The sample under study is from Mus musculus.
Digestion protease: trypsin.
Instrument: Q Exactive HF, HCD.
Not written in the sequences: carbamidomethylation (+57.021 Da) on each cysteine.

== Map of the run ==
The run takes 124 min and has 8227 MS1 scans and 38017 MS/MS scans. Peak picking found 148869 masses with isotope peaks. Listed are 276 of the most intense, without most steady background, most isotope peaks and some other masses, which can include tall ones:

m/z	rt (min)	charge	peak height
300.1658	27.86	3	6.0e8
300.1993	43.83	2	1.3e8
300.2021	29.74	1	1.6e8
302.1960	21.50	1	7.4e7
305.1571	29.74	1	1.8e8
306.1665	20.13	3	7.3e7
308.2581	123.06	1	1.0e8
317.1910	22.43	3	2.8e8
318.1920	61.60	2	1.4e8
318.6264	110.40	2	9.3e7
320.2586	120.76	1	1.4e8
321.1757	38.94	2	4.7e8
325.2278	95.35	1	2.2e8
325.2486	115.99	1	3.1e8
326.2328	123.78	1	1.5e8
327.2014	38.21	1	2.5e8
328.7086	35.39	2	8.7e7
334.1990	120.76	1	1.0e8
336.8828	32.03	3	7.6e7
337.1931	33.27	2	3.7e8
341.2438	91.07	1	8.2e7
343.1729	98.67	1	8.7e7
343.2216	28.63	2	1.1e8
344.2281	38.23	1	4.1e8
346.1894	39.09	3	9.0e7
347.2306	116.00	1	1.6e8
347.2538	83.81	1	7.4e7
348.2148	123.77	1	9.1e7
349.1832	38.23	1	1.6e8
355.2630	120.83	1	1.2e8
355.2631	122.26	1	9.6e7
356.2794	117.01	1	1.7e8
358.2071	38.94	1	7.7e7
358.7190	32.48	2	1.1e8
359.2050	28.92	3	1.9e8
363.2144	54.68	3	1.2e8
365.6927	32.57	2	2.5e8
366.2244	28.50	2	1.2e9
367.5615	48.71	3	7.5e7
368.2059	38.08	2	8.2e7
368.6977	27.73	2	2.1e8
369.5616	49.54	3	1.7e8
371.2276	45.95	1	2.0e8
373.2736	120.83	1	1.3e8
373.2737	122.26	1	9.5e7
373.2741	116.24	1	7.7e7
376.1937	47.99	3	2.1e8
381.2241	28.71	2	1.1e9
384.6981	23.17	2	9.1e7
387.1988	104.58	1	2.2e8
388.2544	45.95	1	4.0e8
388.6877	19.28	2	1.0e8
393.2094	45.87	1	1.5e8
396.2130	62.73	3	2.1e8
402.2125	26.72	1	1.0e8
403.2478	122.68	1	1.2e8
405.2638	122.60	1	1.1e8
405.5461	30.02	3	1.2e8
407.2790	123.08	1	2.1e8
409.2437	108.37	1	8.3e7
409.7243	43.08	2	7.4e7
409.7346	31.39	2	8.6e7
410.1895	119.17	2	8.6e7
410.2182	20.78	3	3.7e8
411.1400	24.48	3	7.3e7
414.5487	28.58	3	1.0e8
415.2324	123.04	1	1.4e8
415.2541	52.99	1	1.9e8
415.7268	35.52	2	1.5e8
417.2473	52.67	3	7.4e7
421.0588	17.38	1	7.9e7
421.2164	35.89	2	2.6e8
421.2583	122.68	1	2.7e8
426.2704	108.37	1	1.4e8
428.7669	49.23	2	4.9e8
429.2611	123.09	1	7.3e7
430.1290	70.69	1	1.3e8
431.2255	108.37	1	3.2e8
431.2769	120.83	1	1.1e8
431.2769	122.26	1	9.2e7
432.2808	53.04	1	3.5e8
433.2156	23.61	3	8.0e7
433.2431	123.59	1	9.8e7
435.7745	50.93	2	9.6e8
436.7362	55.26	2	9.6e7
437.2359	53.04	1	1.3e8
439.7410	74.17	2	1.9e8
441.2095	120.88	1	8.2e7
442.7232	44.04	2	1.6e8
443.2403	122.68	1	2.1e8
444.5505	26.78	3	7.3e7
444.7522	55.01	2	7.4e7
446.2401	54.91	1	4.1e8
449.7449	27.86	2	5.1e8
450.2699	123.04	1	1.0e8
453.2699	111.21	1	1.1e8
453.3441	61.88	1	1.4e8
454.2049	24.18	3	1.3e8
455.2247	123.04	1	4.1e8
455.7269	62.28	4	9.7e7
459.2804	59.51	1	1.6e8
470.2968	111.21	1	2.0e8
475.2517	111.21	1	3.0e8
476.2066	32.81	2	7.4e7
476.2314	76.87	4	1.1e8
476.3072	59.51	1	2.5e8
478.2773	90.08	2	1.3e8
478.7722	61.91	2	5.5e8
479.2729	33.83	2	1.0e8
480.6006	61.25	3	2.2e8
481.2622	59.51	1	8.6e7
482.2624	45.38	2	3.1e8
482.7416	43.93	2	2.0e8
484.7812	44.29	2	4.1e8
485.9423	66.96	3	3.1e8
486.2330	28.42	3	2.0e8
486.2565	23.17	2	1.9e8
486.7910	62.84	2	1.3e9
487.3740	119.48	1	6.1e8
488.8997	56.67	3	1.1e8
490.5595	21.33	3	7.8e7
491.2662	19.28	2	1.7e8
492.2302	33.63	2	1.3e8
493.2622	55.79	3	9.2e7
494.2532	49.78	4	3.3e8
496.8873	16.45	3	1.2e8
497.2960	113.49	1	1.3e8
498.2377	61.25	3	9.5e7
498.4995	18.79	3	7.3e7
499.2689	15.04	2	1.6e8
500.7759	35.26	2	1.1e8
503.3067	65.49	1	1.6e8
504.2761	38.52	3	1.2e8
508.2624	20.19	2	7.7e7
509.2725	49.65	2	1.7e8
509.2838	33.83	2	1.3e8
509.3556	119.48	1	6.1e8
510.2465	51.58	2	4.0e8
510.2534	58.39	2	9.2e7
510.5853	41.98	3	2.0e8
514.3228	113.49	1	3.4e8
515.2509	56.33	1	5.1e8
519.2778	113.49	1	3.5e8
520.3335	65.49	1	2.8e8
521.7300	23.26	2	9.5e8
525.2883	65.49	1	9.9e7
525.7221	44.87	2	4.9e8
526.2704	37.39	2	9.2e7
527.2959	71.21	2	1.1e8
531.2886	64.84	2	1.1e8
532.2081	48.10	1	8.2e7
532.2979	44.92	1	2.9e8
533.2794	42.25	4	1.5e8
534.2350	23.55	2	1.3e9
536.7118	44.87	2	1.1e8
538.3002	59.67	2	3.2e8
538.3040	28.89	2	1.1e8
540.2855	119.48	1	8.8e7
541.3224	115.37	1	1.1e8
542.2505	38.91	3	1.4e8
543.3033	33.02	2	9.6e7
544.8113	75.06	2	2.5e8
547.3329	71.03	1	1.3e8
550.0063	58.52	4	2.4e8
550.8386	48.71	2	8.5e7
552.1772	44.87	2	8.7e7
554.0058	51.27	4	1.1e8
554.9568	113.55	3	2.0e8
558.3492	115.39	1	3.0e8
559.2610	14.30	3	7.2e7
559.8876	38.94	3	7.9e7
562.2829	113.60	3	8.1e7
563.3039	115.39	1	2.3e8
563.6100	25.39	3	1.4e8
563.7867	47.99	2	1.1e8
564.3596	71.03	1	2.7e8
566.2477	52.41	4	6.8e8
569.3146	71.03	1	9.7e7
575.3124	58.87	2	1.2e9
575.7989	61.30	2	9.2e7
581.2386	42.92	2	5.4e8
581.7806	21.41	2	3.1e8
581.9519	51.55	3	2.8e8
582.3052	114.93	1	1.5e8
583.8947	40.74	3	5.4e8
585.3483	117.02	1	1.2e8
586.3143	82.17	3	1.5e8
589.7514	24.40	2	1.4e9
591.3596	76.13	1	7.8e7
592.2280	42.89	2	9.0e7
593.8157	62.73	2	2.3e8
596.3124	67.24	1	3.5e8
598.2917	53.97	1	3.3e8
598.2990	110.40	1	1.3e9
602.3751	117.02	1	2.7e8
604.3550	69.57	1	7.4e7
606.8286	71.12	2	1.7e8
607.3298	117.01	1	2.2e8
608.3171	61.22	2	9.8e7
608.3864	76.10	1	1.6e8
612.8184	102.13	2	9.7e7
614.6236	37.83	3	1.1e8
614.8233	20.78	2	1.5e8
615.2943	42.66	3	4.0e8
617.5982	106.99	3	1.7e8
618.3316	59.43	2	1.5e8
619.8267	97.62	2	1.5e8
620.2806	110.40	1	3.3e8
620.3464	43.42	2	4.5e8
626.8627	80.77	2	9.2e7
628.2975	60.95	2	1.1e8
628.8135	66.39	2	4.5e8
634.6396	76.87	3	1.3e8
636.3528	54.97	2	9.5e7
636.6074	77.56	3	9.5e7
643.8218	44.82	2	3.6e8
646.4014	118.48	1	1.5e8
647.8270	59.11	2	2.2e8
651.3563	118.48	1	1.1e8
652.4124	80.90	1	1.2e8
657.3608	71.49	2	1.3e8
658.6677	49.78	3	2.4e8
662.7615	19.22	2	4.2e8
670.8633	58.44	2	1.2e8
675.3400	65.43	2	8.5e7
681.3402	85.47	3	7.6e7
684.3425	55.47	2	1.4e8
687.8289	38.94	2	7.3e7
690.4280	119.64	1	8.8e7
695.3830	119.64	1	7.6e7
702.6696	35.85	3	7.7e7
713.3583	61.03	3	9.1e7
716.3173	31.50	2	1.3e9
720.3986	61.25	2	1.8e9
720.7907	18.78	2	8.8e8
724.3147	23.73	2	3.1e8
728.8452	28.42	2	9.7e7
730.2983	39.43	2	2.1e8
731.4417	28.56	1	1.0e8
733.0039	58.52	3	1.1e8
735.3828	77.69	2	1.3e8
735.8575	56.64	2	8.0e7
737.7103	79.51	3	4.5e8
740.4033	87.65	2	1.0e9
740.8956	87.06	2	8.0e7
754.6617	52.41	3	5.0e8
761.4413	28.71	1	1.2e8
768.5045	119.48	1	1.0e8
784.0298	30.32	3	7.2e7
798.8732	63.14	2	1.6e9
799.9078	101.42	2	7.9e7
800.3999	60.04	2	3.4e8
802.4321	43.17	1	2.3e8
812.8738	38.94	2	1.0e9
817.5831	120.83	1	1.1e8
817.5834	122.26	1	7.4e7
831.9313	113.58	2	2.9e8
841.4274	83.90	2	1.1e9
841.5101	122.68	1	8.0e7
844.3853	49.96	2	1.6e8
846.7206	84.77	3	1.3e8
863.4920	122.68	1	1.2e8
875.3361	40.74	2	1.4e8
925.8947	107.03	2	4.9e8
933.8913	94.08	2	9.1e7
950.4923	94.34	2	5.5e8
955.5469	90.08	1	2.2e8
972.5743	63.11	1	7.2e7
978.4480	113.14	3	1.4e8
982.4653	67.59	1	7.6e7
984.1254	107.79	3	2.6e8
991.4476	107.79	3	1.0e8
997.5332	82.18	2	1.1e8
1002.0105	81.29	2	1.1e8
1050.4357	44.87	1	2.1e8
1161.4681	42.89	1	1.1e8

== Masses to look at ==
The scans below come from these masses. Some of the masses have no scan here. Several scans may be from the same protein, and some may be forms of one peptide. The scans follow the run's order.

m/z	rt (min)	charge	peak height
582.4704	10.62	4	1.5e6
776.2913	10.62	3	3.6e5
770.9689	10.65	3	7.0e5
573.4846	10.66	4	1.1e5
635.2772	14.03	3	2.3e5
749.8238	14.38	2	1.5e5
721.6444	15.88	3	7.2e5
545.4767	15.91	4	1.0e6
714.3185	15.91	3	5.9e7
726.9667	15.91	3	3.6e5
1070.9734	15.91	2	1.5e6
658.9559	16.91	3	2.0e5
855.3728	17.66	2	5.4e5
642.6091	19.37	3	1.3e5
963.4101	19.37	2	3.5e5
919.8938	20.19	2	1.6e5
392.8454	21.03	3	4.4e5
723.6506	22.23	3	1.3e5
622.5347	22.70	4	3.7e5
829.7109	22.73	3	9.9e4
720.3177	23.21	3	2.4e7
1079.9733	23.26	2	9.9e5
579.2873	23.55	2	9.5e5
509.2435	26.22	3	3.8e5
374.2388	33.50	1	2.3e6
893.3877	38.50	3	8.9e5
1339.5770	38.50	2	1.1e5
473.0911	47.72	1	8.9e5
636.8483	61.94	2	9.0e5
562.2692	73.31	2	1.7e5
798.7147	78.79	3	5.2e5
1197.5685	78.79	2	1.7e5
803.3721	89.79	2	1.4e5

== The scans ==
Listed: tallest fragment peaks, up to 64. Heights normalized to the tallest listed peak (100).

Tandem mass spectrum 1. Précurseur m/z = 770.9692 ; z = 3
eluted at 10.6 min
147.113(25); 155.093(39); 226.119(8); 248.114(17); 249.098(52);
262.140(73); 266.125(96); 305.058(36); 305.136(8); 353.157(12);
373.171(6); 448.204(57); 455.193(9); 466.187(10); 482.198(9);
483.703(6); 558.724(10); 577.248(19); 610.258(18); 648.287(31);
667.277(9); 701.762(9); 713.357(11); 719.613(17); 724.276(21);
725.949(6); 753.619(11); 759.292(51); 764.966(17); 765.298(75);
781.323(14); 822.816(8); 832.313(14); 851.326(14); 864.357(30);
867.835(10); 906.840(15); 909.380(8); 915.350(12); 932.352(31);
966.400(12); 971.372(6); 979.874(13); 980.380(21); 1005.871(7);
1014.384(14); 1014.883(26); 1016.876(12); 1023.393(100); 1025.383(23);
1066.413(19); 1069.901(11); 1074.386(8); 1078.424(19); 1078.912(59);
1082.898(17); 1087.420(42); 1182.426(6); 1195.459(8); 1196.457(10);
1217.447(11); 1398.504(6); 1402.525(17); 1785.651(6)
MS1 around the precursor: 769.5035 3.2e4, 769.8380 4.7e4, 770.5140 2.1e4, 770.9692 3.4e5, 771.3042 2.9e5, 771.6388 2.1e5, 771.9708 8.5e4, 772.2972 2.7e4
Candidate: HQSEQGNQGQESDSEAEGEDK + a sodium ion in place of a proton (+21.982 Da) (site open)
Estimated probability: 90%
Protein: SPARC-like protein 1 (Sparcl1, P70663)
Assigned peaks: 147.113 y1 | 262.140 y2 | 448.204 y4 | 577.248 y5 | 648.287 y6 | 864.357 y8 | 1066.413 y10 | 1217.447 y11 | 1402.525 y13 | 701.762 y13++ | 822.816 y15++ | 851.326 y16++ | 915.350 y17++ | 979.874 y18++ | 1023.393 y19++ | 1087.420 y20++ | 266.125 b2 | 353.157 b3 | 482.198 b4 | 610.258 b5 | 667.277 b6 | 781.323 b7 | 909.380 b8 | 455.193 b8++ | 966.400 b9 | 483.703 b9++ | 724.276 b13++ | 832.313 b15++ | 867.835 b16++ | 932.352 b17++ | 1025.383 b19++ | 1082.898 b20++ | 373.171 y3-H2O | 906.840 y17-NH3++ | 971.372 y18-NH3++ | 1014.384 y19-H2O++ | 1014.883 y19-NH3++ | 1078.424 y20-H2O++ | 1078.912 y20-NH3++ | 248.114 b2-H2O | 249.098 b2-NH3 | 1016.876 b19-NH3++ | 1074.386 b20-NH3++ | 764.966 precursor-H2O+++ | 765.298 precursor-NH3+++ | 980.380 y18++ 13C

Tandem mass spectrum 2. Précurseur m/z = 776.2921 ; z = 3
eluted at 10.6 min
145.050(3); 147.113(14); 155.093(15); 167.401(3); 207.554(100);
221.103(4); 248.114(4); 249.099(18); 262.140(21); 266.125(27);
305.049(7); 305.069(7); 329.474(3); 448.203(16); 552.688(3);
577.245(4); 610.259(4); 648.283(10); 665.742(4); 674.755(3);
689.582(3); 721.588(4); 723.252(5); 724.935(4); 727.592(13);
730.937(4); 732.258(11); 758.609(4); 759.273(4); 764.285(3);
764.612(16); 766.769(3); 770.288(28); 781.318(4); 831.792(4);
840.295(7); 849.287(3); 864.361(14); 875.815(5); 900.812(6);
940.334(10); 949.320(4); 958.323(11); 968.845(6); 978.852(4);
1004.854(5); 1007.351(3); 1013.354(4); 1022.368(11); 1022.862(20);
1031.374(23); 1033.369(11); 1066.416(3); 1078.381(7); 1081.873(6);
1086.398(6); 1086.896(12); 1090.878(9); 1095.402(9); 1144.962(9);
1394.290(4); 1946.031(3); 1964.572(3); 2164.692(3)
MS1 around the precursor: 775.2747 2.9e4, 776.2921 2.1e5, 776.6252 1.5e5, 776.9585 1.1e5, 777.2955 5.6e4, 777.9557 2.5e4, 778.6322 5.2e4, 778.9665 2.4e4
Against scan 1, the neutral mass is about 15.97 Da heavier. The peaks in common include that scan's b7, y1, y2, y4, y5, y6, y8 and y10. Moved by the same mass, divided by the ion's charge: that scan's b13++ to 732.258, b15++ to 840.295, b16++ to 875.815, b17++ to 940.334, b19++ to 1033.369.
Candidate: HQSEQGNQGQESDSEAEGEDK plus a calcium ion in place of two protons (+37.947 Da), site not determined
Estimated probability: 90%
Protein: SPARC-like protein 1 (Sparcl1, P70663)
Assigned peaks: 147.113 y1 | 262.140 y2 | 448.203 y4 | 577.245 y5 | 648.283 y6 | 864.361 y8 | 1066.416 y10 | 1031.374 y19++ | 1095.402 y20++ | 266.125 b2 | 610.259 b5 | 781.318 b7 | 732.258 b13++ | 840.295 b15++ | 875.815 b16++ | 940.334 b17++ | 968.845 b18++ | 1033.369 b19++ | 1090.878 b20++ | 978.852 y18-H2O++ | 1022.368 y19-H2O++ | 1022.862 y19-NH3++ | 1086.398 y20-H2O++ | 1086.896 y20-NH3++ | 248.114 b2-H2O | 249.099 b2-NH3 | 665.742 b12-H2O++ | 723.252 b13-H2O++ | 766.769 b14-H2O++ | 1081.873 b20-H2O++ | 770.288 precursor-H2O+++

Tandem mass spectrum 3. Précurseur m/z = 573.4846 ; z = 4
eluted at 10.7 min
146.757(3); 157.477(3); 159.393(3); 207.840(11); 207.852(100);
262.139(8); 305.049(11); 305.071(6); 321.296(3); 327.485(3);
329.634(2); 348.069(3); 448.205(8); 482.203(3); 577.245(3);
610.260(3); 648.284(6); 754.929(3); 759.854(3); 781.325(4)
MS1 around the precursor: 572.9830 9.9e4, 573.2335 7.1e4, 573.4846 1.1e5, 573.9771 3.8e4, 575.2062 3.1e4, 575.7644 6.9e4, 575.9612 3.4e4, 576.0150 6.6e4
Candidate: HQSEQGNQGQESDSEAEGEDK isolated at M+2
Estimated probability: 80%
Protein: SPARC-like protein 1 (Sparcl1, P70663), if the peptide is right
Assigned peaks: 262.139 y2 | 448.205 y4 | 577.245 y5 | 648.284 y6 | 482.203 b4 | 610.260 b5 | 781.325 b7

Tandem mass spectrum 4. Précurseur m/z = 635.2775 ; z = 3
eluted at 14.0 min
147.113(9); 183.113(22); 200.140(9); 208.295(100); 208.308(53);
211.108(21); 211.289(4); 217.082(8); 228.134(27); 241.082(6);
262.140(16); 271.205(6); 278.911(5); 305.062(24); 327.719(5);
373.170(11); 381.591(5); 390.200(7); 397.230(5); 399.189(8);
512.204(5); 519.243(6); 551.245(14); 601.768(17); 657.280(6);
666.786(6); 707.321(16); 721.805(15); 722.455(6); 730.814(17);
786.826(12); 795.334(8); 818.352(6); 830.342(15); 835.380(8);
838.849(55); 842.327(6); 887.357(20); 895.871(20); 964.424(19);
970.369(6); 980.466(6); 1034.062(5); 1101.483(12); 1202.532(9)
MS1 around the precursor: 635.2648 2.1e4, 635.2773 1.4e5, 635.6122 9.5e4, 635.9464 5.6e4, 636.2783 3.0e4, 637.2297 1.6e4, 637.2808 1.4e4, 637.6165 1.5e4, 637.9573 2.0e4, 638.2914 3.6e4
Candidate: LNSEEETHEQSTEQDK
Estimated probability: 99%
Protein: SPARC-like protein 1 (Sparcl1, P70663)
Assigned peaks: 147.113 y1 | 262.140 y2 | 390.200 y3 | 519.243 y4 | 707.321 y6 | 835.380 y7 | 964.424 y8 | 1101.483 y9 | 551.245 y9++ | 1202.532 y10 | 601.768 y10++ | 730.814 y12++ | 795.334 y13++ | 838.849 y14++ | 895.871 y15++ | 228.134 b2 | 373.170 y3-NH3 | 818.352 y7-NH3 | 657.280 y11-H2O++ | 721.805 y12-H2O++ | 786.826 y13-NH3++ | 830.342 y14-NH3++ | 887.357 y15-NH3++ | 211.108 b2-NH3 | 200.140 a2 | 217.082 internal SE

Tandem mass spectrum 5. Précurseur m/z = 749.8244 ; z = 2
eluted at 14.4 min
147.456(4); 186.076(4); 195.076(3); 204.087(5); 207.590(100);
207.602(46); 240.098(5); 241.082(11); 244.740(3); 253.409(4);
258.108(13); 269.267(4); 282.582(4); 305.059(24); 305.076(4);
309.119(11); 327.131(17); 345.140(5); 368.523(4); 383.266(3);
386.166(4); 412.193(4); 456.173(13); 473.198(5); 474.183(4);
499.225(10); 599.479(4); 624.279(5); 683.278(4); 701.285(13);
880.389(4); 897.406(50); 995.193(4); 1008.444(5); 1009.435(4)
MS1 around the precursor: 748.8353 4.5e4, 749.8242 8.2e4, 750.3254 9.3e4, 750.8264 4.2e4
Candidate: ESQEQPVSDSHQQ
Estimated probability: 98%
Protein: SPARC-like protein 1 (Sparcl1, P70663)
Assigned peaks: 412.193 y3 | 499.225 y4 | 701.285 y6 | 897.406 y8 | 345.140 b3 | 474.183 b4 | 258.108 y2-NH3 | 683.278 y6-H2O | 1008.444 y9-NH3 | 327.131 b3-H2O | 456.173 b4-H2O | 386.166 internal QEQ | 473.198 internal SQEQ

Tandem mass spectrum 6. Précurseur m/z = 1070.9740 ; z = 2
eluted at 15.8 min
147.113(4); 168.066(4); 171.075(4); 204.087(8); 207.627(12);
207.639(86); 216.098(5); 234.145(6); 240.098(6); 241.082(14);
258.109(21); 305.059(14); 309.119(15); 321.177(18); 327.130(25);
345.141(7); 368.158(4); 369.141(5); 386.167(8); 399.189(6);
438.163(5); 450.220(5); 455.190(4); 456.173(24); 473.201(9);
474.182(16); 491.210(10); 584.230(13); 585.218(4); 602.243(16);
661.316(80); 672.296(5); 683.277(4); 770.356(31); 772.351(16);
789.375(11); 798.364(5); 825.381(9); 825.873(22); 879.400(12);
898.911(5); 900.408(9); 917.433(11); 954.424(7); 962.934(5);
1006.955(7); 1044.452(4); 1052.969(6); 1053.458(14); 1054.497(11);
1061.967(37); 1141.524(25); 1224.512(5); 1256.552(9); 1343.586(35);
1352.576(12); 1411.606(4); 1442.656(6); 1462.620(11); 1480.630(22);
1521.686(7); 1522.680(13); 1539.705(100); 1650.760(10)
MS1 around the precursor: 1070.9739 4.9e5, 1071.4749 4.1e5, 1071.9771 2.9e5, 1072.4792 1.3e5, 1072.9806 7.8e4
Against scan 5, this peptide measures about 642.30 Da heavier. The peaks in common include scan 5's b3 and b4. Moved by the same mass: that scan's y3 to 1054.497 (y9 here), y4 to 1141.524 (y10 here), y6 to 1343.586 (y12 here), y8 to 1539.705 (y14 here).
Candidate: ESQEQPVSDSHQQPNESSK
Estimated probability: 99%
Protein: SPARC-like protein 1 (Sparcl1, P70663)
Assigned peaks: 147.113 y1 | 234.145 y2 | 321.177 y3 | 450.220 y4 | 661.316 y6 | 789.375 y7 | 917.433 y8 | 1054.497 y9 | 1141.524 y10 | 1256.552 y11 | 1343.586 y12 | 672.296 y12++ | 1442.656 y13 | 1539.705 y14 | 770.356 y14++ | 898.911 y16++ | 962.934 y17++ | 345.141 b3 | 474.182 b4 | 602.243 b5 | 798.364 b7 | 1224.512 b11 | 1352.576 b12 | 1480.630 b13 | 772.351 y7-NH3 | 900.408 y8-NH3 | 1521.686 y14-H2O | 1522.680 y14-NH3 | 825.381 y15-H2O++ | 825.873 y15-NH3++ | 954.424 y17-NH3++ | 327.130 b3-H2O | 456.173 b4-H2O | 584.230 b5-H2O | 585.218 b5-NH3 | 1462.620 b13-H2O | 1061.967 precursor-H2O++ | 216.098 internal SQ | 240.098 internal QE-H2O | 258.109 internal QE | 368.158 internal QEQ-H2O | 386.167 internal QEQ | 399.189 internal PVSD | 473.201 internal SQEQ

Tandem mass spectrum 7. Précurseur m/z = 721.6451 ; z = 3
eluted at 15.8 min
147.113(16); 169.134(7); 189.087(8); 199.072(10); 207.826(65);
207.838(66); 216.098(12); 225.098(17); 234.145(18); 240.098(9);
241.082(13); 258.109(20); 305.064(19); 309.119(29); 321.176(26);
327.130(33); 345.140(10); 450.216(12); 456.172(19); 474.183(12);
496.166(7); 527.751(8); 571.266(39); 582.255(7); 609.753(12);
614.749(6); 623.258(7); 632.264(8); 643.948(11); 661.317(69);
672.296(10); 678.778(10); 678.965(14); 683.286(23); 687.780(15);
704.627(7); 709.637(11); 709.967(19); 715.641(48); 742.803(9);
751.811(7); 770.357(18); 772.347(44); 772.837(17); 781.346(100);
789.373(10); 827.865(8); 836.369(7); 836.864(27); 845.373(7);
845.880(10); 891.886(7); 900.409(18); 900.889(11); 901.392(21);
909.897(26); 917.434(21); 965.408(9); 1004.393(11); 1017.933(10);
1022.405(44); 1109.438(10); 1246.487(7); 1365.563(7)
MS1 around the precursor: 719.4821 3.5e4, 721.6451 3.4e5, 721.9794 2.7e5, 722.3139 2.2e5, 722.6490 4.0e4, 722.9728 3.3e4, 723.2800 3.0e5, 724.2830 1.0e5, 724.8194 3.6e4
Compared with scan 6, the neutral mass is about 21.98 Da heavier. Recurring here: that scan's b4, y1, y2, y3, y4, y6, y7 and y8. Moved by the same mass, divided by the ion's charge: that scan's b11 to 1246.487, y12 to 1365.563, y12++ to 683.286, y14++ to 781.346, y16++ to 909.897.
Candidate: ESQEQPVSDSHQQPNESSK plus a sodium ion in place of a proton (+21.982 Da), site not determined
Estimated probability: 90%
Protein: SPARC-like protein 1 (Sparcl1, P70663)
Assigned peaks: 147.113 y1 | 234.145 y2 | 321.176 y3 | 450.216 y4 | 661.317 y6 | 789.373 y7 | 917.434 y8 | 527.751 y9++ | 571.266 y10++ | 1365.563 y12 | 683.286 y12++ | 781.346 y14++ | 845.373 y15++ | 909.897 y16++ | 345.140 b3 | 474.183 b4 | 1022.405 b9 | 1109.438 b10 | 1246.487 b11 | 687.780 b12++ | 751.811 b13++ | 772.347 y7-NH3 | 900.409 y8-NH3 | 772.837 y14-NH3++ | 836.369 y15-H2O++ | 836.864 y15-NH3++ | 900.889 y16-H2O++ | 901.392 y16-NH3++ | 199.072 b2-H2O | 327.130 b3-H2O | 456.172 b4-H2O | 1004.393 b9-H2O | 614.749 b11-H2O++ | 678.778 b12-H2O++ | 742.803 b13-H2O++ | 189.087 a2 | 715.641 precursor-H2O+++ | 216.098 internal SQ | 225.098 internal SH | 240.098 internal QE-H2O | 258.109 internal QE | 845.880 y15++ 13C

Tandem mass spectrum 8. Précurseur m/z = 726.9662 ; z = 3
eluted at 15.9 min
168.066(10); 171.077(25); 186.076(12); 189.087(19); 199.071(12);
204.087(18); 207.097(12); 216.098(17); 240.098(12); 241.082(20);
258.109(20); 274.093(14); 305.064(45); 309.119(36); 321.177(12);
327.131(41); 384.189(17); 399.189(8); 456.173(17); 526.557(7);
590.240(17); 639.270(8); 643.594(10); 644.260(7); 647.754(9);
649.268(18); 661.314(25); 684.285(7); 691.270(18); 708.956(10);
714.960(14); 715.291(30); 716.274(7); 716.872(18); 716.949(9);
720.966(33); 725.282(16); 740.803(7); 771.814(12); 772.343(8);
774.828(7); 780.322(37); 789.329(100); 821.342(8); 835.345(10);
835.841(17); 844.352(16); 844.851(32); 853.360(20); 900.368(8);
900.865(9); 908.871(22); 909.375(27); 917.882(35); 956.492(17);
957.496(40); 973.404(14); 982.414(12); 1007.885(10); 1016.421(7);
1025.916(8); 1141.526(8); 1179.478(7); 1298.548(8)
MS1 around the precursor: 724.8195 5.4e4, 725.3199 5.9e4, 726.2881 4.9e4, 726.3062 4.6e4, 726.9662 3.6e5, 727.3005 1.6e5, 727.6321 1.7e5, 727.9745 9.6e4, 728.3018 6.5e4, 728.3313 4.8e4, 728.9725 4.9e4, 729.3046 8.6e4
Compared with scan 6, the neutral mass is about 37.94 Da heavier. Recurring here: that scan's y3, y6 and y10. Shifted by that mass, divided by the ion's charge: scan 6's y12++ to 691.270, y14++ to 789.329, y16++ to 917.882.
Candidate: ESQEQPVSDSHQQPNESSK with a calcium ion in place of two protons (+37.947 Da); the site is not settled
Estimated probability: 90%
Protein: SPARC-like protein 1 (Sparcl1, P70663)
Assigned peaks: 321.177 y3 | 661.314 y6 | 1141.526 y10 | 647.754 y11++ | 691.270 y12++ | 740.803 y13++ | 789.329 y14++ | 853.360 y15++ | 917.882 y16++ | 772.343 y7-NH3 | 780.322 y14-H2O++ | 844.352 y15-H2O++ | 844.851 y15-NH3++ | 908.871 y16-H2O++ | 909.375 y16-NH3++ | 973.404 y17-NH3++ | 1016.421 y18-H2O++ | 199.071 b2-H2O | 327.131 b3-H2O | 456.173 b4-H2O | 1007.885 b18-H2O++ | 189.087 a2 | 720.966 precursor-H2O+++ | 216.098 internal SQ | 240.098 internal QE-H2O | 258.109 internal QE

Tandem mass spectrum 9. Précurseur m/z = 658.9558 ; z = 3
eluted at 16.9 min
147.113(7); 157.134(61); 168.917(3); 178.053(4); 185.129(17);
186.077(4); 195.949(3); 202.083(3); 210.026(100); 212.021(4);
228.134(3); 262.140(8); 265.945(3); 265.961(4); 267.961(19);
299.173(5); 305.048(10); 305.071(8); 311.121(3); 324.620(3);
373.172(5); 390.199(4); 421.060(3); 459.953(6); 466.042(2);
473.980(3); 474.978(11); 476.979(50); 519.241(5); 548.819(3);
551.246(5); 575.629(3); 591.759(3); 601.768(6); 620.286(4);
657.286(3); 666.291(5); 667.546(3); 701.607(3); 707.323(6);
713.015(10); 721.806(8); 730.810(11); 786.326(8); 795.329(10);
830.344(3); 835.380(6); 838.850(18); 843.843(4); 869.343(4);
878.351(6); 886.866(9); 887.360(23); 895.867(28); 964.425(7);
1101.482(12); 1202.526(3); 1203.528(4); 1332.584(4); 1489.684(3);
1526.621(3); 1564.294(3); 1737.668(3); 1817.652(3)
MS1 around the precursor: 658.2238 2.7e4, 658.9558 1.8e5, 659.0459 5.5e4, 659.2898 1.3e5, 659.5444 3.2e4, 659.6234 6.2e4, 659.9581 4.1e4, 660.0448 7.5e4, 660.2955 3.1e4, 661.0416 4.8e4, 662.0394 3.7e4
Relative to scan 4, this peptide measures about 71.03 Da heavier. Shared peaks include that scan's y9, y9++, y10, y10++, y12++, y13++, y14++ and y15++. Shifted by that mass: that scan's b2 to 299.173 (b3 here).
Candidate: ALNSEEETHEQSTEQDK
Estimated probability: 99%
Protein: SPARC-like protein 1 (Sparcl1, P70663)
Assigned peaks: 147.113 y1 | 262.140 y2 | 390.199 y3 | 519.241 y4 | 620.286 y5 | 707.323 y6 | 835.380 y7 | 964.425 y8 | 1101.482 y9 | 551.246 y9++ | 1202.526 y10 | 601.768 y10++ | 666.291 y11++ | 730.810 y12++ | 795.329 y13++ | 838.850 y14++ | 895.867 y15++ | 185.129 b2 | 299.173 b3 | 373.172 y3-NH3 | 657.286 y11-H2O++ | 721.806 y12-H2O++ | 786.326 y13-H2O++ | 830.344 y14-NH3++ | 886.866 y15-H2O++ | 887.360 y15-NH3++ | 157.134 a2 | 202.083 internal NS | 228.134 internal LN | 1203.528 y10 13C

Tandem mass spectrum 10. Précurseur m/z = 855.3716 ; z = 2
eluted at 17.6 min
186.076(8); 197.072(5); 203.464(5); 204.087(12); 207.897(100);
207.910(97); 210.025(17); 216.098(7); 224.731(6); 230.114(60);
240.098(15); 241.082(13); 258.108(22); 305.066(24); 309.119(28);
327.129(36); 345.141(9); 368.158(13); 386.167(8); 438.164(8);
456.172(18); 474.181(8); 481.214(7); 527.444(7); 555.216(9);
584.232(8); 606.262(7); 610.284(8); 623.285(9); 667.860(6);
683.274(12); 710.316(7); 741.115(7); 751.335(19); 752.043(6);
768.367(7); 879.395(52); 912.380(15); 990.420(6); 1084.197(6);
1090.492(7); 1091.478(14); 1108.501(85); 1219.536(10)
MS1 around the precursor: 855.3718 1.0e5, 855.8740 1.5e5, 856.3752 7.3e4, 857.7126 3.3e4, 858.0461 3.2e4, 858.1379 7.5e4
Relative to scan 5, the neutral mass is about 211.09 Da heavier. Shared peaks include that scan's b3 and b4. Moved by the same mass: scan 5's y3 to 623.285 (y5 here), y4 to 710.316 (y6 here), y6 to 912.380 (y8 here), y8 to 1108.501 (y10 here).
Candidate: ESQEQPVSDSHQQPN
Estimated probability: 70%
Lower-ranked matches: EQSEQPVSDSHQQPN, 30%
The peaks leave doubt about the order of one residue pair.
Protein: SPARC-like protein 1 (Sparcl1, P70663), if the peptide is right
Assigned peaks for the first candidate: 230.114 y2 | 623.285 y5 | 710.316 y6 | 912.380 y8 | 1108.501 y10 | 345.141 b3 | 474.181 b4 | 606.262 y5-NH3 | 1090.492 y10-H2O | 1091.478 y10-NH3 | 1219.536 y11-NH3 | 327.129 b3-H2O | 456.172 b4-H2O | 584.232 b5-H2O | 368.158 internal QEQ-H2O | 386.167 internal QEQ | 481.214 internal SHQQ

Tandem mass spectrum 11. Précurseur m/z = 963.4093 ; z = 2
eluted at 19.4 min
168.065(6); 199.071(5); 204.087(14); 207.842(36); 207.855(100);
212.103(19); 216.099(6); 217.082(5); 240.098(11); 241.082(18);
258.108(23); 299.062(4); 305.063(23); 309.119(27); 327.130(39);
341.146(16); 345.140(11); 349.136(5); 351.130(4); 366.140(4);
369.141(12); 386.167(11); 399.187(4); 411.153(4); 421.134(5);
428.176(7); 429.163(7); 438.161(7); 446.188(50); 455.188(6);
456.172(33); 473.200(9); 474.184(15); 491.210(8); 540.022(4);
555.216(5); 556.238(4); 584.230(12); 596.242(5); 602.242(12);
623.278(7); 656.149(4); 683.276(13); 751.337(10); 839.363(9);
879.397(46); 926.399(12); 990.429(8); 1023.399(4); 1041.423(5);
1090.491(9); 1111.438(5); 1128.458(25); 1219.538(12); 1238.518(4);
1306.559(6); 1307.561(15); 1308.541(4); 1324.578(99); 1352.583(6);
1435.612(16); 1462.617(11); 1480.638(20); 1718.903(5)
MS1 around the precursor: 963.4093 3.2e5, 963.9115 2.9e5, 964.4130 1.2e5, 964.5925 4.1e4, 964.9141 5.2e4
Against scan 6, this peptide measures about 215.13 Da lighter. Shared peaks include that scan's b3, b4, b5, b12 and b13. Shifted by that mass: that scan's y6 to 446.188 (y4 here), y9 to 839.363 (y7 here), y10 to 926.399 (y8 here), y11 to 1041.423 (y9 here), y12 to 1128.458 (y10 here).
Candidate: ESQEQPVSDSHQQPNES
Estimated probability: 99%
Protein: SPARC-like protein 1 (Sparcl1, P70663)
Assigned peaks: 349.136 y3 | 446.188 y4 | 839.363 y7 | 926.399 y8 | 1041.423 y9 | 1128.458 y10 | 1324.578 y12 | 217.082 b2 | 345.140 b3 | 474.184 b4 | 602.242 b5 | 1352.583 b12 | 1480.638 b13 | 428.176 y4-H2O | 429.163 y4-NH3 | 556.238 y5-H2O | 455.188 y8-NH3++ | 1111.438 y10-NH3 | 1306.559 y12-H2O | 1307.561 y12-NH3 | 1435.612 y13-NH3 | 199.071 b2-H2O | 327.130 b3-H2O | 456.172 b4-H2O | 584.230 b5-H2O | 1462.617 b13-H2O | 212.103 internal PN | 216.099 internal SQ | 240.098 internal QE-H2O | 258.108 internal QE | 341.146 internal PNE | 386.167 internal QEQ | 399.187 internal PVSD | 473.200 internal SQEQ | 623.278 internal PVSDSH

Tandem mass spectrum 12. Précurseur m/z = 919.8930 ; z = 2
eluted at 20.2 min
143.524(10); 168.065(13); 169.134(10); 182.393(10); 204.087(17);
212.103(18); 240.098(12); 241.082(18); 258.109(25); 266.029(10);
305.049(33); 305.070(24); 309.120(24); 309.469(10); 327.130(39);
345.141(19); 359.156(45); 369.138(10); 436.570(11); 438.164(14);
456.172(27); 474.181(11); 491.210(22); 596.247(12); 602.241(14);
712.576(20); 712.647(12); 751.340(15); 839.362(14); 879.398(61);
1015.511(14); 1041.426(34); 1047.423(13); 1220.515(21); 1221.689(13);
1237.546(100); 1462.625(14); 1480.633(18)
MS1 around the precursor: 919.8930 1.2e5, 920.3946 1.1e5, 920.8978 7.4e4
Relative to scan 11, this peptide measures about 87.03 Da lighter. The peaks in common include that scan's b3, b4, b5 and b13. Shifted by that mass: that scan's y4 to 359.156 (y3 here), y8 to 839.362 (y7 here), y10 to 1041.426 (y9 here), y12 to 1237.546 (y11 here).
Candidate: ESQEQPVSDSHQQPNE
Estimated probability: 85%
Protein: SPARC-like protein 1 (Sparcl1, P70663)
Assigned peaks: 359.156 y3 | 839.362 y7 | 1041.426 y9 | 1237.546 y11 | 345.141 b3 | 474.181 b4 | 602.241 b5 | 1480.633 b13 | 1220.515 y11-NH3 | 327.130 b3-H2O | 456.172 b4-H2O | 1462.625 b13-H2O | 212.103 internal PN | 240.098 internal QE-H2O | 258.109 internal QE

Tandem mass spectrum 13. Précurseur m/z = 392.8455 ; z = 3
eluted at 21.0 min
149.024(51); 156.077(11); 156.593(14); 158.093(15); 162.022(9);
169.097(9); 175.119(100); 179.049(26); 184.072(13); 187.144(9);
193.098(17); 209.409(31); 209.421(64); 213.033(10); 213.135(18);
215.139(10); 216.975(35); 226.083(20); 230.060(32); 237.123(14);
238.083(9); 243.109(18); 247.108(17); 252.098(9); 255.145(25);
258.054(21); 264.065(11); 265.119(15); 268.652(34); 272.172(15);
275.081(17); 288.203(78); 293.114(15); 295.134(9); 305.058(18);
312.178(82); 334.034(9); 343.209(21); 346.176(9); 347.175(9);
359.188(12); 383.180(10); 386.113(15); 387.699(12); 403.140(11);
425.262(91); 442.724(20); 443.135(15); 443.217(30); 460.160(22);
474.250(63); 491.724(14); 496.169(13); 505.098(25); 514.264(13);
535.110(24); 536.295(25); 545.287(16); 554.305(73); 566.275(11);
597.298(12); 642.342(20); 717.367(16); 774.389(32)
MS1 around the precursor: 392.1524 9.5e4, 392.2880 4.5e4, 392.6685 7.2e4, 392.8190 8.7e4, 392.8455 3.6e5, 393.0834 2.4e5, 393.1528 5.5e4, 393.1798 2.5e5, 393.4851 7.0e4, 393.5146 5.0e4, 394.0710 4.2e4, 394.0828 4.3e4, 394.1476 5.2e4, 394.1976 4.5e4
Candidate: CNQGYELHR
Estimated probability: 99%
Protein: EGF-containing fibulin-like extracellular matrix protein 2 (Efemp2, Q9WVJ9)
Assigned peaks: 175.119 y1 | 312.178 y2 | 156.593 y2++ | 425.262 y3 | 213.135 y3++ | 554.305 y4 | 717.367 y5 | 359.188 y5++ | 774.389 y6 | 387.699 y6++ | 275.081 b2 | 403.140 b3 | 460.160 b4 | 158.093 y1-NH3 | 536.295 y4-H2O | 268.652 y4-H2O++ | 442.724 y7-H2O++ | 443.217 y7-NH3++ | 258.054 b2-NH3 | 386.113 b3-NH3 | 443.135 b4-NH3 | 243.109 internal NQ | 265.119 internal YE-CO | 293.114 internal YE

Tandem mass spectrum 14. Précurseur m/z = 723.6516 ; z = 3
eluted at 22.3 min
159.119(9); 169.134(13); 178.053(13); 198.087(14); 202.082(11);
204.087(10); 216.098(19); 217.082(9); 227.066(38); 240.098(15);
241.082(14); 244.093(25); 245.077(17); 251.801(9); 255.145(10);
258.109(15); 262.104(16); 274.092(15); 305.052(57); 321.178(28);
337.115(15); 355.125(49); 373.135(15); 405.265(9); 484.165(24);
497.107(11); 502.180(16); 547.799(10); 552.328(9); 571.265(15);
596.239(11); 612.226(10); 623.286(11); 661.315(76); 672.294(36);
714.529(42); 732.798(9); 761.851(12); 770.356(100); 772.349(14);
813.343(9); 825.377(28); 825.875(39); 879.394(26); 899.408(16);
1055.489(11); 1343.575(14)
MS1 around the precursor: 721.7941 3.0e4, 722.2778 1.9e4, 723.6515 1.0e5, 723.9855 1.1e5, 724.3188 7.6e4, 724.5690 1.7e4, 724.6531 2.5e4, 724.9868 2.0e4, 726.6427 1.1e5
Candidate: [+27.9949]-ESQEQPVSDSHQQPNESSK
Estimated probability: 40%
Protein: SPARC-like protein 1 (Sparcl1, P70663), if the peptide is right
Assigned peaks: 321.178 y3 | 661.315 y6 | 571.265 y10++ | 1343.575 y12 | 672.294 y12++ | 770.356 y14++ | 245.077 b2 | 373.135 b3 | 502.180 b4 | 772.349 y7-NH3 | 825.377 y15-H2O++ | 825.875 y15-NH3++ | 227.066 b2-H2O | 355.125 b3-H2O | 484.165 b4-H2O | 612.226 b5-H2O | 217.082 a2 | 198.087 internal SQ-H2O | 216.098 internal SQ | 240.098 internal QE-H2O | 244.093 internal NE | 258.109 internal QE

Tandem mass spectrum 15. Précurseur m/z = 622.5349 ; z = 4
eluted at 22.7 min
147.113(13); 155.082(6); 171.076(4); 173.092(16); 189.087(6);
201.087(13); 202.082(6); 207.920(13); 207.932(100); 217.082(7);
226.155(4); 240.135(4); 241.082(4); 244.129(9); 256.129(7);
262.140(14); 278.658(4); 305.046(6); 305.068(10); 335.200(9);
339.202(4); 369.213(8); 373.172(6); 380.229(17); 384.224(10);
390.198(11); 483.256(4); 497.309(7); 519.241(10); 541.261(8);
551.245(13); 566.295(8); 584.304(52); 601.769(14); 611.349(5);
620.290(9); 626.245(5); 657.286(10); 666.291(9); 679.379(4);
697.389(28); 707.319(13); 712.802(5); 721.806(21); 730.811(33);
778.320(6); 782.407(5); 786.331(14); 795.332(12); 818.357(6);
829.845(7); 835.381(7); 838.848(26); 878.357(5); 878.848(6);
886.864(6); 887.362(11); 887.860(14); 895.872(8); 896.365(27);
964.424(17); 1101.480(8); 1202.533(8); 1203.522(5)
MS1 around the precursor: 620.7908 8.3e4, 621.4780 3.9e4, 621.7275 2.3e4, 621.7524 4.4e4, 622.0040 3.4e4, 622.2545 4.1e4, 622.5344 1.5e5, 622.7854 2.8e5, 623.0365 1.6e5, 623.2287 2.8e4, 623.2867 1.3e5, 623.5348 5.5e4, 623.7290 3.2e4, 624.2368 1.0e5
Relative to scan 9, this peptide measures about 512.26 Da heavier. The peaks in common include that scan's y9++, y10, y10++, y11++, y12++, y13++, y14++ and y15++. Shifted by that mass: scan 9's b2 to 697.389 (b7 here).
Candidate: AEKPSALNSEEETHEQSTEQDK
Estimated probability: 99%
Protein: SPARC-like protein 1 (Sparcl1, P70663)
Assigned peaks: 147.113 y1 | 262.140 y2 | 390.198 y3 | 519.241 y4 | 620.290 y5 | 707.319 y6 | 835.381 y7 | 964.424 y8 | 1101.480 y9 | 551.245 y9++ | 1202.533 y10 | 601.769 y10++ | 666.291 y11++ | 730.811 y12++ | 795.332 y13++ | 838.848 y14++ | 895.872 y15++ | 201.087 b2 | 584.304 b6 | 697.389 b7 | 244.129 y2-H2O | 373.172 y3-NH3 | 818.357 y7-NH3 | 657.286 y11-H2O++ | 721.806 y12-H2O++ | 786.331 y13-H2O++ | 829.845 y14-H2O++ | 886.864 y15-H2O++ | 887.362 y15-NH3++ | 566.295 b6-H2O | 679.379 b7-H2O | 173.092 a2 | 171.076 internal ST-H2O | 189.087 internal ST | 202.082 internal NS | 217.082 internal SE | 226.155 internal KP | 256.129 internal PSA | 369.213 internal PSAL | 384.224 internal KPSA | 483.256 internal PSALN | 887.860 y15-NH3++ 13C

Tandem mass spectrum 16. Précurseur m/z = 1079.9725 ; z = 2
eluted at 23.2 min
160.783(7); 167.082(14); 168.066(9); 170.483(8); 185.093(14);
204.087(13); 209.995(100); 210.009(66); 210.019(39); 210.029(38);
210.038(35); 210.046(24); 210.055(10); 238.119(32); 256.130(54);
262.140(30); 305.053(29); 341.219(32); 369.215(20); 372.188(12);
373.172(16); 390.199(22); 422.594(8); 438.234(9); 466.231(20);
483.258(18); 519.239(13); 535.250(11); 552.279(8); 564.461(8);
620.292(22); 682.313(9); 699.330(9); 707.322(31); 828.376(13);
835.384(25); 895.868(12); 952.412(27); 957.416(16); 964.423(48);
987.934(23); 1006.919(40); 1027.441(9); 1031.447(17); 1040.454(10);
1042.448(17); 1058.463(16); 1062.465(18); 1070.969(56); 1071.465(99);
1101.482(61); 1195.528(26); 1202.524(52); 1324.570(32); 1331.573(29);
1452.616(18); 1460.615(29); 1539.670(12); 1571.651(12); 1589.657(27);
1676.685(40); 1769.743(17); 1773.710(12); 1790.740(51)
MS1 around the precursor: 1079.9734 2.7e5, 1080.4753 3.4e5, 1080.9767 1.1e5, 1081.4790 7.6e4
Against scan 9, the neutral mass is about 184.08 Da heavier. Shared peaks include scan 9's y4, y5, y6, y7, y8, y9, y10 and y15++. Moved by the same mass: that scan's b2 to 369.215 (b4 here), b3 to 483.258 (b5 here).
Candidate: PSALNSEEETHEQSTEQDK
Estimated probability: 99%
Protein: SPARC-like protein 1 (Sparcl1, P70663)
Assigned peaks: 262.140 y2 | 390.199 y3 | 519.239 y4 | 620.292 y5 | 707.322 y6 | 835.384 y7 | 964.423 y8 | 1101.482 y9 | 1202.524 y10 | 1331.573 y11 | 1460.615 y12 | 1589.657 y13 | 1676.685 y14 | 1790.740 y15 | 895.868 y15++ | 952.412 y16++ | 987.934 y17++ | 1031.447 y18++ | 185.093 b2 | 256.130 b3 | 369.215 b4 | 483.258 b5 | 699.330 b7 | 828.376 b8 | 957.416 b9 | 1058.463 b10 | 1195.528 b11 | 1324.570 b12 | 1452.616 b13 | 1539.670 b14 | 1769.743 b16 | 1006.919 b18++ | 372.188 y3-H2O | 373.172 y3-NH3 | 1571.651 y13-H2O | 1773.710 y15-NH3 | 167.082 b2-H2O | 238.119 b3-H2O | 466.231 b5-NH3 | 552.279 b6-H2O | 682.313 b7-NH3 | 1040.454 b10-H2O | 341.219 a4 | 1070.969 precursor-H2O++ | 1071.465 precursor-NH3++

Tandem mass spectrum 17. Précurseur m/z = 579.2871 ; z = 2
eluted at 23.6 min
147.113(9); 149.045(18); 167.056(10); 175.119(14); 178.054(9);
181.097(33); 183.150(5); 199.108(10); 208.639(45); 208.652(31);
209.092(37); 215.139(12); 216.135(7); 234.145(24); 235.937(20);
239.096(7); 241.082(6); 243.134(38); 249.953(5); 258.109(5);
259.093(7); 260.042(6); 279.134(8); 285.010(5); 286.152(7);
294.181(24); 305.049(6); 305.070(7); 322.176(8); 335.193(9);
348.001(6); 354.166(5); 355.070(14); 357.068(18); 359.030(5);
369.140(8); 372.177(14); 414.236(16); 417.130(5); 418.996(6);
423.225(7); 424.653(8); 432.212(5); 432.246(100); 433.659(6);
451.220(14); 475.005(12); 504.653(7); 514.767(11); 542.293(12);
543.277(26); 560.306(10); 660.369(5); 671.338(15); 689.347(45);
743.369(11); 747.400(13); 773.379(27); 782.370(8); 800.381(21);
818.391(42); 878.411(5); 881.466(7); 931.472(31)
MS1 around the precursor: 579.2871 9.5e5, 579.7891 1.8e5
Candidate: EPLEEQPTSK
Estimated probability: 99%
Protein: SPARC-like protein 1 (Sparcl1, P70663)
Assigned peaks: 147.113 y1 | 234.145 y2 | 335.193 y3 | 432.246 y4 | 560.306 y5 | 689.347 y6 | 818.391 y7 | 931.472 y8 | 514.767 y9++ | 216.135 y2-H2O | 414.236 y4-H2O | 542.293 y5-H2O | 543.277 y5-NH3 | 671.338 y6-H2O | 800.381 y7-H2O | 209.092 b2-H2O | 322.176 b3-H2O | 451.220 b4-H2O | 199.108 a2 | 215.139 internal LE-CO | 241.082 internal EE-H2O | 243.134 internal LE | 258.109 internal EQ | 259.093 internal EE | 354.166 internal LEE-H2O | 372.177 internal LEE

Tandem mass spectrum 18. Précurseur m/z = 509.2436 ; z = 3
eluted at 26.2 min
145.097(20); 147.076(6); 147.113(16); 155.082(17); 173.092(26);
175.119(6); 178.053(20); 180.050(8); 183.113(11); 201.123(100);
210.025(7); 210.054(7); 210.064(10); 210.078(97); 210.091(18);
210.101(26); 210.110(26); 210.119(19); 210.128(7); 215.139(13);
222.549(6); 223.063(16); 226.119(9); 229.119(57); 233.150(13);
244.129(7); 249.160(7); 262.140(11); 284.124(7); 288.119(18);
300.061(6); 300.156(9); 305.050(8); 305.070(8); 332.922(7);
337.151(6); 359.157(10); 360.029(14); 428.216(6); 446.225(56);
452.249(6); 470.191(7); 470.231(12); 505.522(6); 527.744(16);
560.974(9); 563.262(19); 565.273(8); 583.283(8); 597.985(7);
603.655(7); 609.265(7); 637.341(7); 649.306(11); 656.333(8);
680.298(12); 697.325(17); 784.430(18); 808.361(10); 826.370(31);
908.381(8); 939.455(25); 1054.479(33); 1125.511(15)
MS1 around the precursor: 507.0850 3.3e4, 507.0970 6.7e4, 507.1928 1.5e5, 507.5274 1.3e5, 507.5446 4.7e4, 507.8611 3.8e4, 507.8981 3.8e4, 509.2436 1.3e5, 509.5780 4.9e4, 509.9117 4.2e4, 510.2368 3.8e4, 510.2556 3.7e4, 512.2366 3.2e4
Candidate: VEATADIENHPSDK
Estimated probability: 99%
Protein: SPARC-like protein 1 (Sparcl1, P70663)
Assigned peaks: 147.113 y1 | 262.140 y2 | 446.225 y4 | 583.283 y5 | 697.325 y6 | 826.370 y7 | 939.455 y8 | 470.231 y8++ | 1054.479 y9 | 527.744 y9++ | 1125.511 y10 | 563.262 y10++ | 649.306 y12++ | 229.119 b2 | 300.156 b3 | 244.129 y2-H2O | 428.216 y4-H2O | 565.273 y5-H2O | 680.298 y6-NH3 | 808.361 y7-H2O | 201.123 a2 | 145.097 internal AT-CO | 155.082 internal AT-H2O | 173.092 internal AT | 288.119 internal TAD | 359.157 internal ATAD

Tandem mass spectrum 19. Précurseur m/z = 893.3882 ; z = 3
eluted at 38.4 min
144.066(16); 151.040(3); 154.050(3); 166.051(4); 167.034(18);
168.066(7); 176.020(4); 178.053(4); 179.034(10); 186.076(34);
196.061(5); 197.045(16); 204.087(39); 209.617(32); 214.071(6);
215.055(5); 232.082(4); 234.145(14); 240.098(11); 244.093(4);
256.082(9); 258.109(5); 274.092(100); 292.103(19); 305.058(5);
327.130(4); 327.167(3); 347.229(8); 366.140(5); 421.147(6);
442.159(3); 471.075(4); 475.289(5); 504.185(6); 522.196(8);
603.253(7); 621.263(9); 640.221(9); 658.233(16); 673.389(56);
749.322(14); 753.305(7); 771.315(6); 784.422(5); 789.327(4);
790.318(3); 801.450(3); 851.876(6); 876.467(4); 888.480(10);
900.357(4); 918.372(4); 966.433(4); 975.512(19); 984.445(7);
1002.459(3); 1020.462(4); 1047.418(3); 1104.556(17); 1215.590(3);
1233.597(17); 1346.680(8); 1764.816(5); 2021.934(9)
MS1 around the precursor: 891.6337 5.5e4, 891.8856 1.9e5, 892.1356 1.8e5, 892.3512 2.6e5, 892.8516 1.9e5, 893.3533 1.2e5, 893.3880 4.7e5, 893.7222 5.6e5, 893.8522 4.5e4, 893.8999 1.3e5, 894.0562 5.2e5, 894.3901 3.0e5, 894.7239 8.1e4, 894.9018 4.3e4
Candidate: EQSDDTLEESSQPTQISK, carrying O-linked sugar of composition HexNAc1Hex1NeuAc1 (+656.228 Da) at an undetermined site
Estimated probability: 90%
Protein: SPARC-like protein 1 (Sparcl1, P70663)
Assigned peaks: 234.145 y2 | 347.229 y3 | 475.289 y4 | 673.389 y6 | 801.450 y7 | 888.480 y8 | 975.512 y9 | 1104.556 y10 | 1233.597 y11 | 1346.680 y12 | 1764.816 y16 | 258.109 b2 | 789.327 b7 | 918.372 b8 | 1047.418 b9 | 784.422 y7-NH3 | 1215.590 y11-H2O | 240.098 b2-H2O | 327.130 b3-H2O | 442.159 b4-H2O | 658.233 b6-H2O | 771.315 b7-H2O | 900.357 b8-H2O | 144.066 oxonium HexNAc fragment | 168.066 oxonium HexNAc-2H2O | 186.076 oxonium HexNAc-H2O | 204.087 oxonium HexNAc | 274.092 oxonium NeuAc-H2O | 292.103 oxonium NeuAc | 366.140 oxonium HexHexNAc | 2021.934 Y0 | 327.167 internal QPT

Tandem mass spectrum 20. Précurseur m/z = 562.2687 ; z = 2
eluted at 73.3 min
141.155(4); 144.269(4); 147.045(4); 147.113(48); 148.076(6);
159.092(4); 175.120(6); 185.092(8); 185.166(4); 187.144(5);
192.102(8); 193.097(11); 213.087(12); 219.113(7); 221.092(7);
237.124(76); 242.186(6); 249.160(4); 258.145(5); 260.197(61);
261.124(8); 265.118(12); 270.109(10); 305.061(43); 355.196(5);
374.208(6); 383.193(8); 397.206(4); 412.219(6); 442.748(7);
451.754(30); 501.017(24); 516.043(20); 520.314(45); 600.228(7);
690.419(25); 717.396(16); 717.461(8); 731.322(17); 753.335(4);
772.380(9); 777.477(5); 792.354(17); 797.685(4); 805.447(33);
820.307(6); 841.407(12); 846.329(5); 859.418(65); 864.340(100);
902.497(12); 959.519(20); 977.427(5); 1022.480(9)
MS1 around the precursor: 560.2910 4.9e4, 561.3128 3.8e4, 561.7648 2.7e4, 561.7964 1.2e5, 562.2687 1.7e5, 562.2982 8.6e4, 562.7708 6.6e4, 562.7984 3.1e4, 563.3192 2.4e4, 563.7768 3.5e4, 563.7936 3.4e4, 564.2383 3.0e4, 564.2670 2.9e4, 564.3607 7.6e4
Candidate: TYSFEVDLK with a sodium ion in place of a proton (+21.982 Da) (unlocalised)
Estimated probability: 90%
Protein: SPARC-like protein 1 (Sparcl1, P70663)
Assigned peaks: 147.113 y1 | 260.197 y2 | 397.206 y3 | 772.380 y6 | 859.418 y7 | 1022.480 y8 | 265.118 b2 | 864.340 b7 | 977.427 b8 | 242.186 y2-H2O | 841.407 y7-H2O | 846.329 b7-H2O | 237.124 a2

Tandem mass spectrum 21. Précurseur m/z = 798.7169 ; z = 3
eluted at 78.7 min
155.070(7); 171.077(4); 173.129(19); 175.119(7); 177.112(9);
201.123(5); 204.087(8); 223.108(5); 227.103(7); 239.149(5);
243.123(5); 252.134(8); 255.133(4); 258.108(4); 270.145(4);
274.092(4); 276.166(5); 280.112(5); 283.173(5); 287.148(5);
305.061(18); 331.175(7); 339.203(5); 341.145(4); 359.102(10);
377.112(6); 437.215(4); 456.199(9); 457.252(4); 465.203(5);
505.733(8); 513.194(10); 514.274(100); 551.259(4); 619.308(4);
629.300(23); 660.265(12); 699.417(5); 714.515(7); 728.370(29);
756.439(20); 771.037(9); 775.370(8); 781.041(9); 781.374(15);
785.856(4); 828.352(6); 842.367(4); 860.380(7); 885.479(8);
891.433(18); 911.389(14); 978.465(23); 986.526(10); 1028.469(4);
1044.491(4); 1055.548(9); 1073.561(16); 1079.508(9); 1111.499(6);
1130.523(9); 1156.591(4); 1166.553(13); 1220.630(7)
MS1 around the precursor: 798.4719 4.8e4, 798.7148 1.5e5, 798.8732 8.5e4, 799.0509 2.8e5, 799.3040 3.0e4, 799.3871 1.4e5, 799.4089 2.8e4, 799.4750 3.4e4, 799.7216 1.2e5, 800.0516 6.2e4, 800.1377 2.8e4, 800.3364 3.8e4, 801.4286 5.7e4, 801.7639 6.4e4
Candidate: SLPENGDFPATVSTSYVDPNQR
Estimated probability: 99%
Protein: SPARC-like protein 1 (Sparcl1, P70663)
Assigned peaks: 175.119 y1 | 514.274 y4 | 629.300 y5 | 728.370 y6 | 891.433 y7 | 978.465 y8 | 1079.508 y9 | 1166.553 y10 | 201.123 b2 | 860.380 b8 | 1028.469 b10 | 437.215 y7-H2O++ | 842.367 b8-H2O | 1111.499 b11-H2O | 173.129 a2 | 227.103 internal PE | 252.134 internal PAT-H2O | 270.145 internal PAT | 341.145 internal PEN | 513.194 internal PENGD | 660.265 internal PENGDF

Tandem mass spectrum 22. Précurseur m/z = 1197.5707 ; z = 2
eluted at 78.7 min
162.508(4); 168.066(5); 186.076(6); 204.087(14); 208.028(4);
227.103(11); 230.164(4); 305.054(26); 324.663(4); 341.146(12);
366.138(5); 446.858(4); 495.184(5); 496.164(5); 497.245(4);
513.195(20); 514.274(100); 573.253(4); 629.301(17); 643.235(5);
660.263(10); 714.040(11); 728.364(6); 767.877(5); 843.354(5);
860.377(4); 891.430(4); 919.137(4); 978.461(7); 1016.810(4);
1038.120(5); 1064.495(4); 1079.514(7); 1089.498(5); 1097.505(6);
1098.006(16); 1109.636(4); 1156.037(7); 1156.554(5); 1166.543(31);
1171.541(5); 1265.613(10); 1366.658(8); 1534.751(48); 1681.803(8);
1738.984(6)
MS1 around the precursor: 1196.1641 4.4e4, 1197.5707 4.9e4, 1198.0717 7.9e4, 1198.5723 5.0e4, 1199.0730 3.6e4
The same neutral mass as scan 21, at another charge and at about the same time. The peaks in common include scan 21's b8, y4, y5, y6, y7, y8, y9 and y10.
Candidate: SLPENGDFPATVSTSYVDPNQR
Estimated probability: 99%
Protein: SPARC-like protein 1 (Sparcl1, P70663)
Assigned peaks: 514.274 y4 | 629.301 y5 | 728.364 y6 | 891.430 y7 | 978.461 y8 | 1079.514 y9 | 1166.543 y10 | 1265.613 y11 | 1366.658 y12 | 1534.751 y14 | 767.877 y14++ | 1681.803 y15 | 1097.505 y20++ | 860.377 b8 | 497.245 y4-NH3 | 843.354 b8-NH3 | 227.103 internal PE | 341.146 internal PEN | 513.195 internal PENGD | 660.263 internal PENGDF

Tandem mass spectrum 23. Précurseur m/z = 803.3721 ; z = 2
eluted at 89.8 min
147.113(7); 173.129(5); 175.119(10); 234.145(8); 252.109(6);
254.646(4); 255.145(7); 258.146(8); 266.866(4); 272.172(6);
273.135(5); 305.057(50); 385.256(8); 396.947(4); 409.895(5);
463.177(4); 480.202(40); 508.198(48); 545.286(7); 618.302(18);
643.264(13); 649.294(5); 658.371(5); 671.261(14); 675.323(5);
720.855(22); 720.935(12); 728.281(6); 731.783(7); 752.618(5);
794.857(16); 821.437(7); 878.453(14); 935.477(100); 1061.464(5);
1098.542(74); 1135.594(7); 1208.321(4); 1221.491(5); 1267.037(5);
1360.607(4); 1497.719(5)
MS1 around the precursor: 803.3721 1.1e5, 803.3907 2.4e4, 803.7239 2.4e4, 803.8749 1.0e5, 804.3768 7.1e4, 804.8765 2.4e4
Candidate: CIN[-17.0265]HYGGYLCLPR
Estimated probability: 60%
Protein: EGF-containing fibulin-like extracellular matrix protein 2 (Efemp2, Q9WVJ9), if the peptide is right
Assigned peaks: 175.119 y1 | 272.172 y2 | 385.256 y3 | 545.286 y4 | 658.371 y5 | 821.437 y6 | 878.453 y7 | 935.477 y8 | 1098.542 y9 | 618.302 y10++ | 508.198 b4 | 671.261 b5 | 728.281 b6 | 1221.491 b10 | 255.145 y2-NH3 | 480.202 a4 | 643.264 a5 | 794.857 precursor-NH3++

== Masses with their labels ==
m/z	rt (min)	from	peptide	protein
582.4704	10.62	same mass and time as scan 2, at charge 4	HQSEQGNQGQESDSEAEGEDK + a calcium ion in place of two protons (+37.947 Da) (site open)	Sparcl1
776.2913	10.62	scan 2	HQSEQGNQGQESDSEAEGEDK + a calcium ion in place of two protons (+37.947 Da) (site open)	Sparcl1
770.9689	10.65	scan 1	HQSEQGNQGQESDSEAEGEDK with a sodium ion in place of a proton (+21.982 Da); the site is not settled	Sparcl1
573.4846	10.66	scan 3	HQSEQGNQGQESDSEAEGEDK isolated at M+2 (uncertain)	Sparcl1, if the peptide is right
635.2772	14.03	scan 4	LNSEEETHEQSTEQDK	Sparcl1
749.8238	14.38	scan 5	ESQEQPVSDSHQQ	Sparcl1
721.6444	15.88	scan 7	ESQEQPVSDSHQQPNESSK with a sodium ion in place of a proton (+21.982 Da); the site is not settled	Sparcl1
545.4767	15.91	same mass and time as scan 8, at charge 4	ESQEQPVSDSHQQPNESSK and a calcium ion in place of two protons (+37.947 Da), position not fixed by the fragments	Sparcl1
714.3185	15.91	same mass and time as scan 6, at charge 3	ESQEQPVSDSHQQPNESSK	Sparcl1
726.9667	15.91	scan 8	ESQEQPVSDSHQQPNESSK with a calcium ion in place of two protons (+37.947 Da); the site is not settled	Sparcl1
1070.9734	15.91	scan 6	ESQEQPVSDSHQQPNESSK	Sparcl1
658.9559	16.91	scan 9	ALNSEEETHEQSTEQDK	Sparcl1
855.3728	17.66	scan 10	ESQEQPVSDSHQQPN (uncertain)	Sparcl1, if the peptide is right
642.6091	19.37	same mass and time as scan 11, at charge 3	ESQEQPVSDSHQQPNES	Sparcl1
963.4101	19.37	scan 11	ESQEQPVSDSHQQPNES	Sparcl1
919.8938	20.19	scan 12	ESQEQPVSDSHQQPNE	Sparcl1
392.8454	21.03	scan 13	CNQGYELHR	Efemp2
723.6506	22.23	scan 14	[+27.9949]-ESQEQPVSDSHQQPNESSK (only a guess)	Sparcl1, if the peptide is right
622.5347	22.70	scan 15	AEKPSALNSEEETHEQSTEQDK	Sparcl1
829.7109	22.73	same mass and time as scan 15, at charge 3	AEKPSALNSEEETHEQSTEQDK	Sparcl1
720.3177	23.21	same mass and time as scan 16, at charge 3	PSALNSEEETHEQSTEQDK	Sparcl1
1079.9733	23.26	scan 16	PSALNSEEETHEQSTEQDK	Sparcl1
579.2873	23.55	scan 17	EPLEEQPTSK	Sparcl1
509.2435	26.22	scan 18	VEATADIENHPSDK	Sparcl1
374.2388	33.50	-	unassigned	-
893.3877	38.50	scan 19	EQSDDTLEESSQPTQISK, carrying O-linked sugar of composition HexNAc1Hex1NeuAc1 (+656.228 Da) at an undetermined site	Sparcl1
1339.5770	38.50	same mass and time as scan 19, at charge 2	EQSDDTLEESSQPTQISK with O-linked sugar of composition HexNAc1Hex1NeuAc1 (+656.228 Da) (unlocalised)	Sparcl1
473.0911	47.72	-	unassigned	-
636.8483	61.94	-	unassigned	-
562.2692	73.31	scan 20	TYSFEVDLK with a sodium ion in place of a proton (+21.982 Da) (unlocalised)	Sparcl1
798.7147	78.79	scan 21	SLPENGDFPATVSTSYVDPNQR	Sparcl1
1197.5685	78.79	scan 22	SLPENGDFPATVSTSYVDPNQR	Sparcl1
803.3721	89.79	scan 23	CIN[-17.0265]HYGGYLCLPR (uncertain)	Efemp2, if the peptide is right

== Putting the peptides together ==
- Scans 1, 2, 4, 5, 6, 7, 8, 9, 11, 12, 15, 16, 17, 18, 19, 20, 21 and 22: 14 peptides of SPARC-like protein 1 (Sparcl1, P70663). These scans cover residues 48-92, 125-146, 154-172, 223-232, 238-255 and 259-279 of its 650 residues. Scans 3, 10 and 14 may belong here too.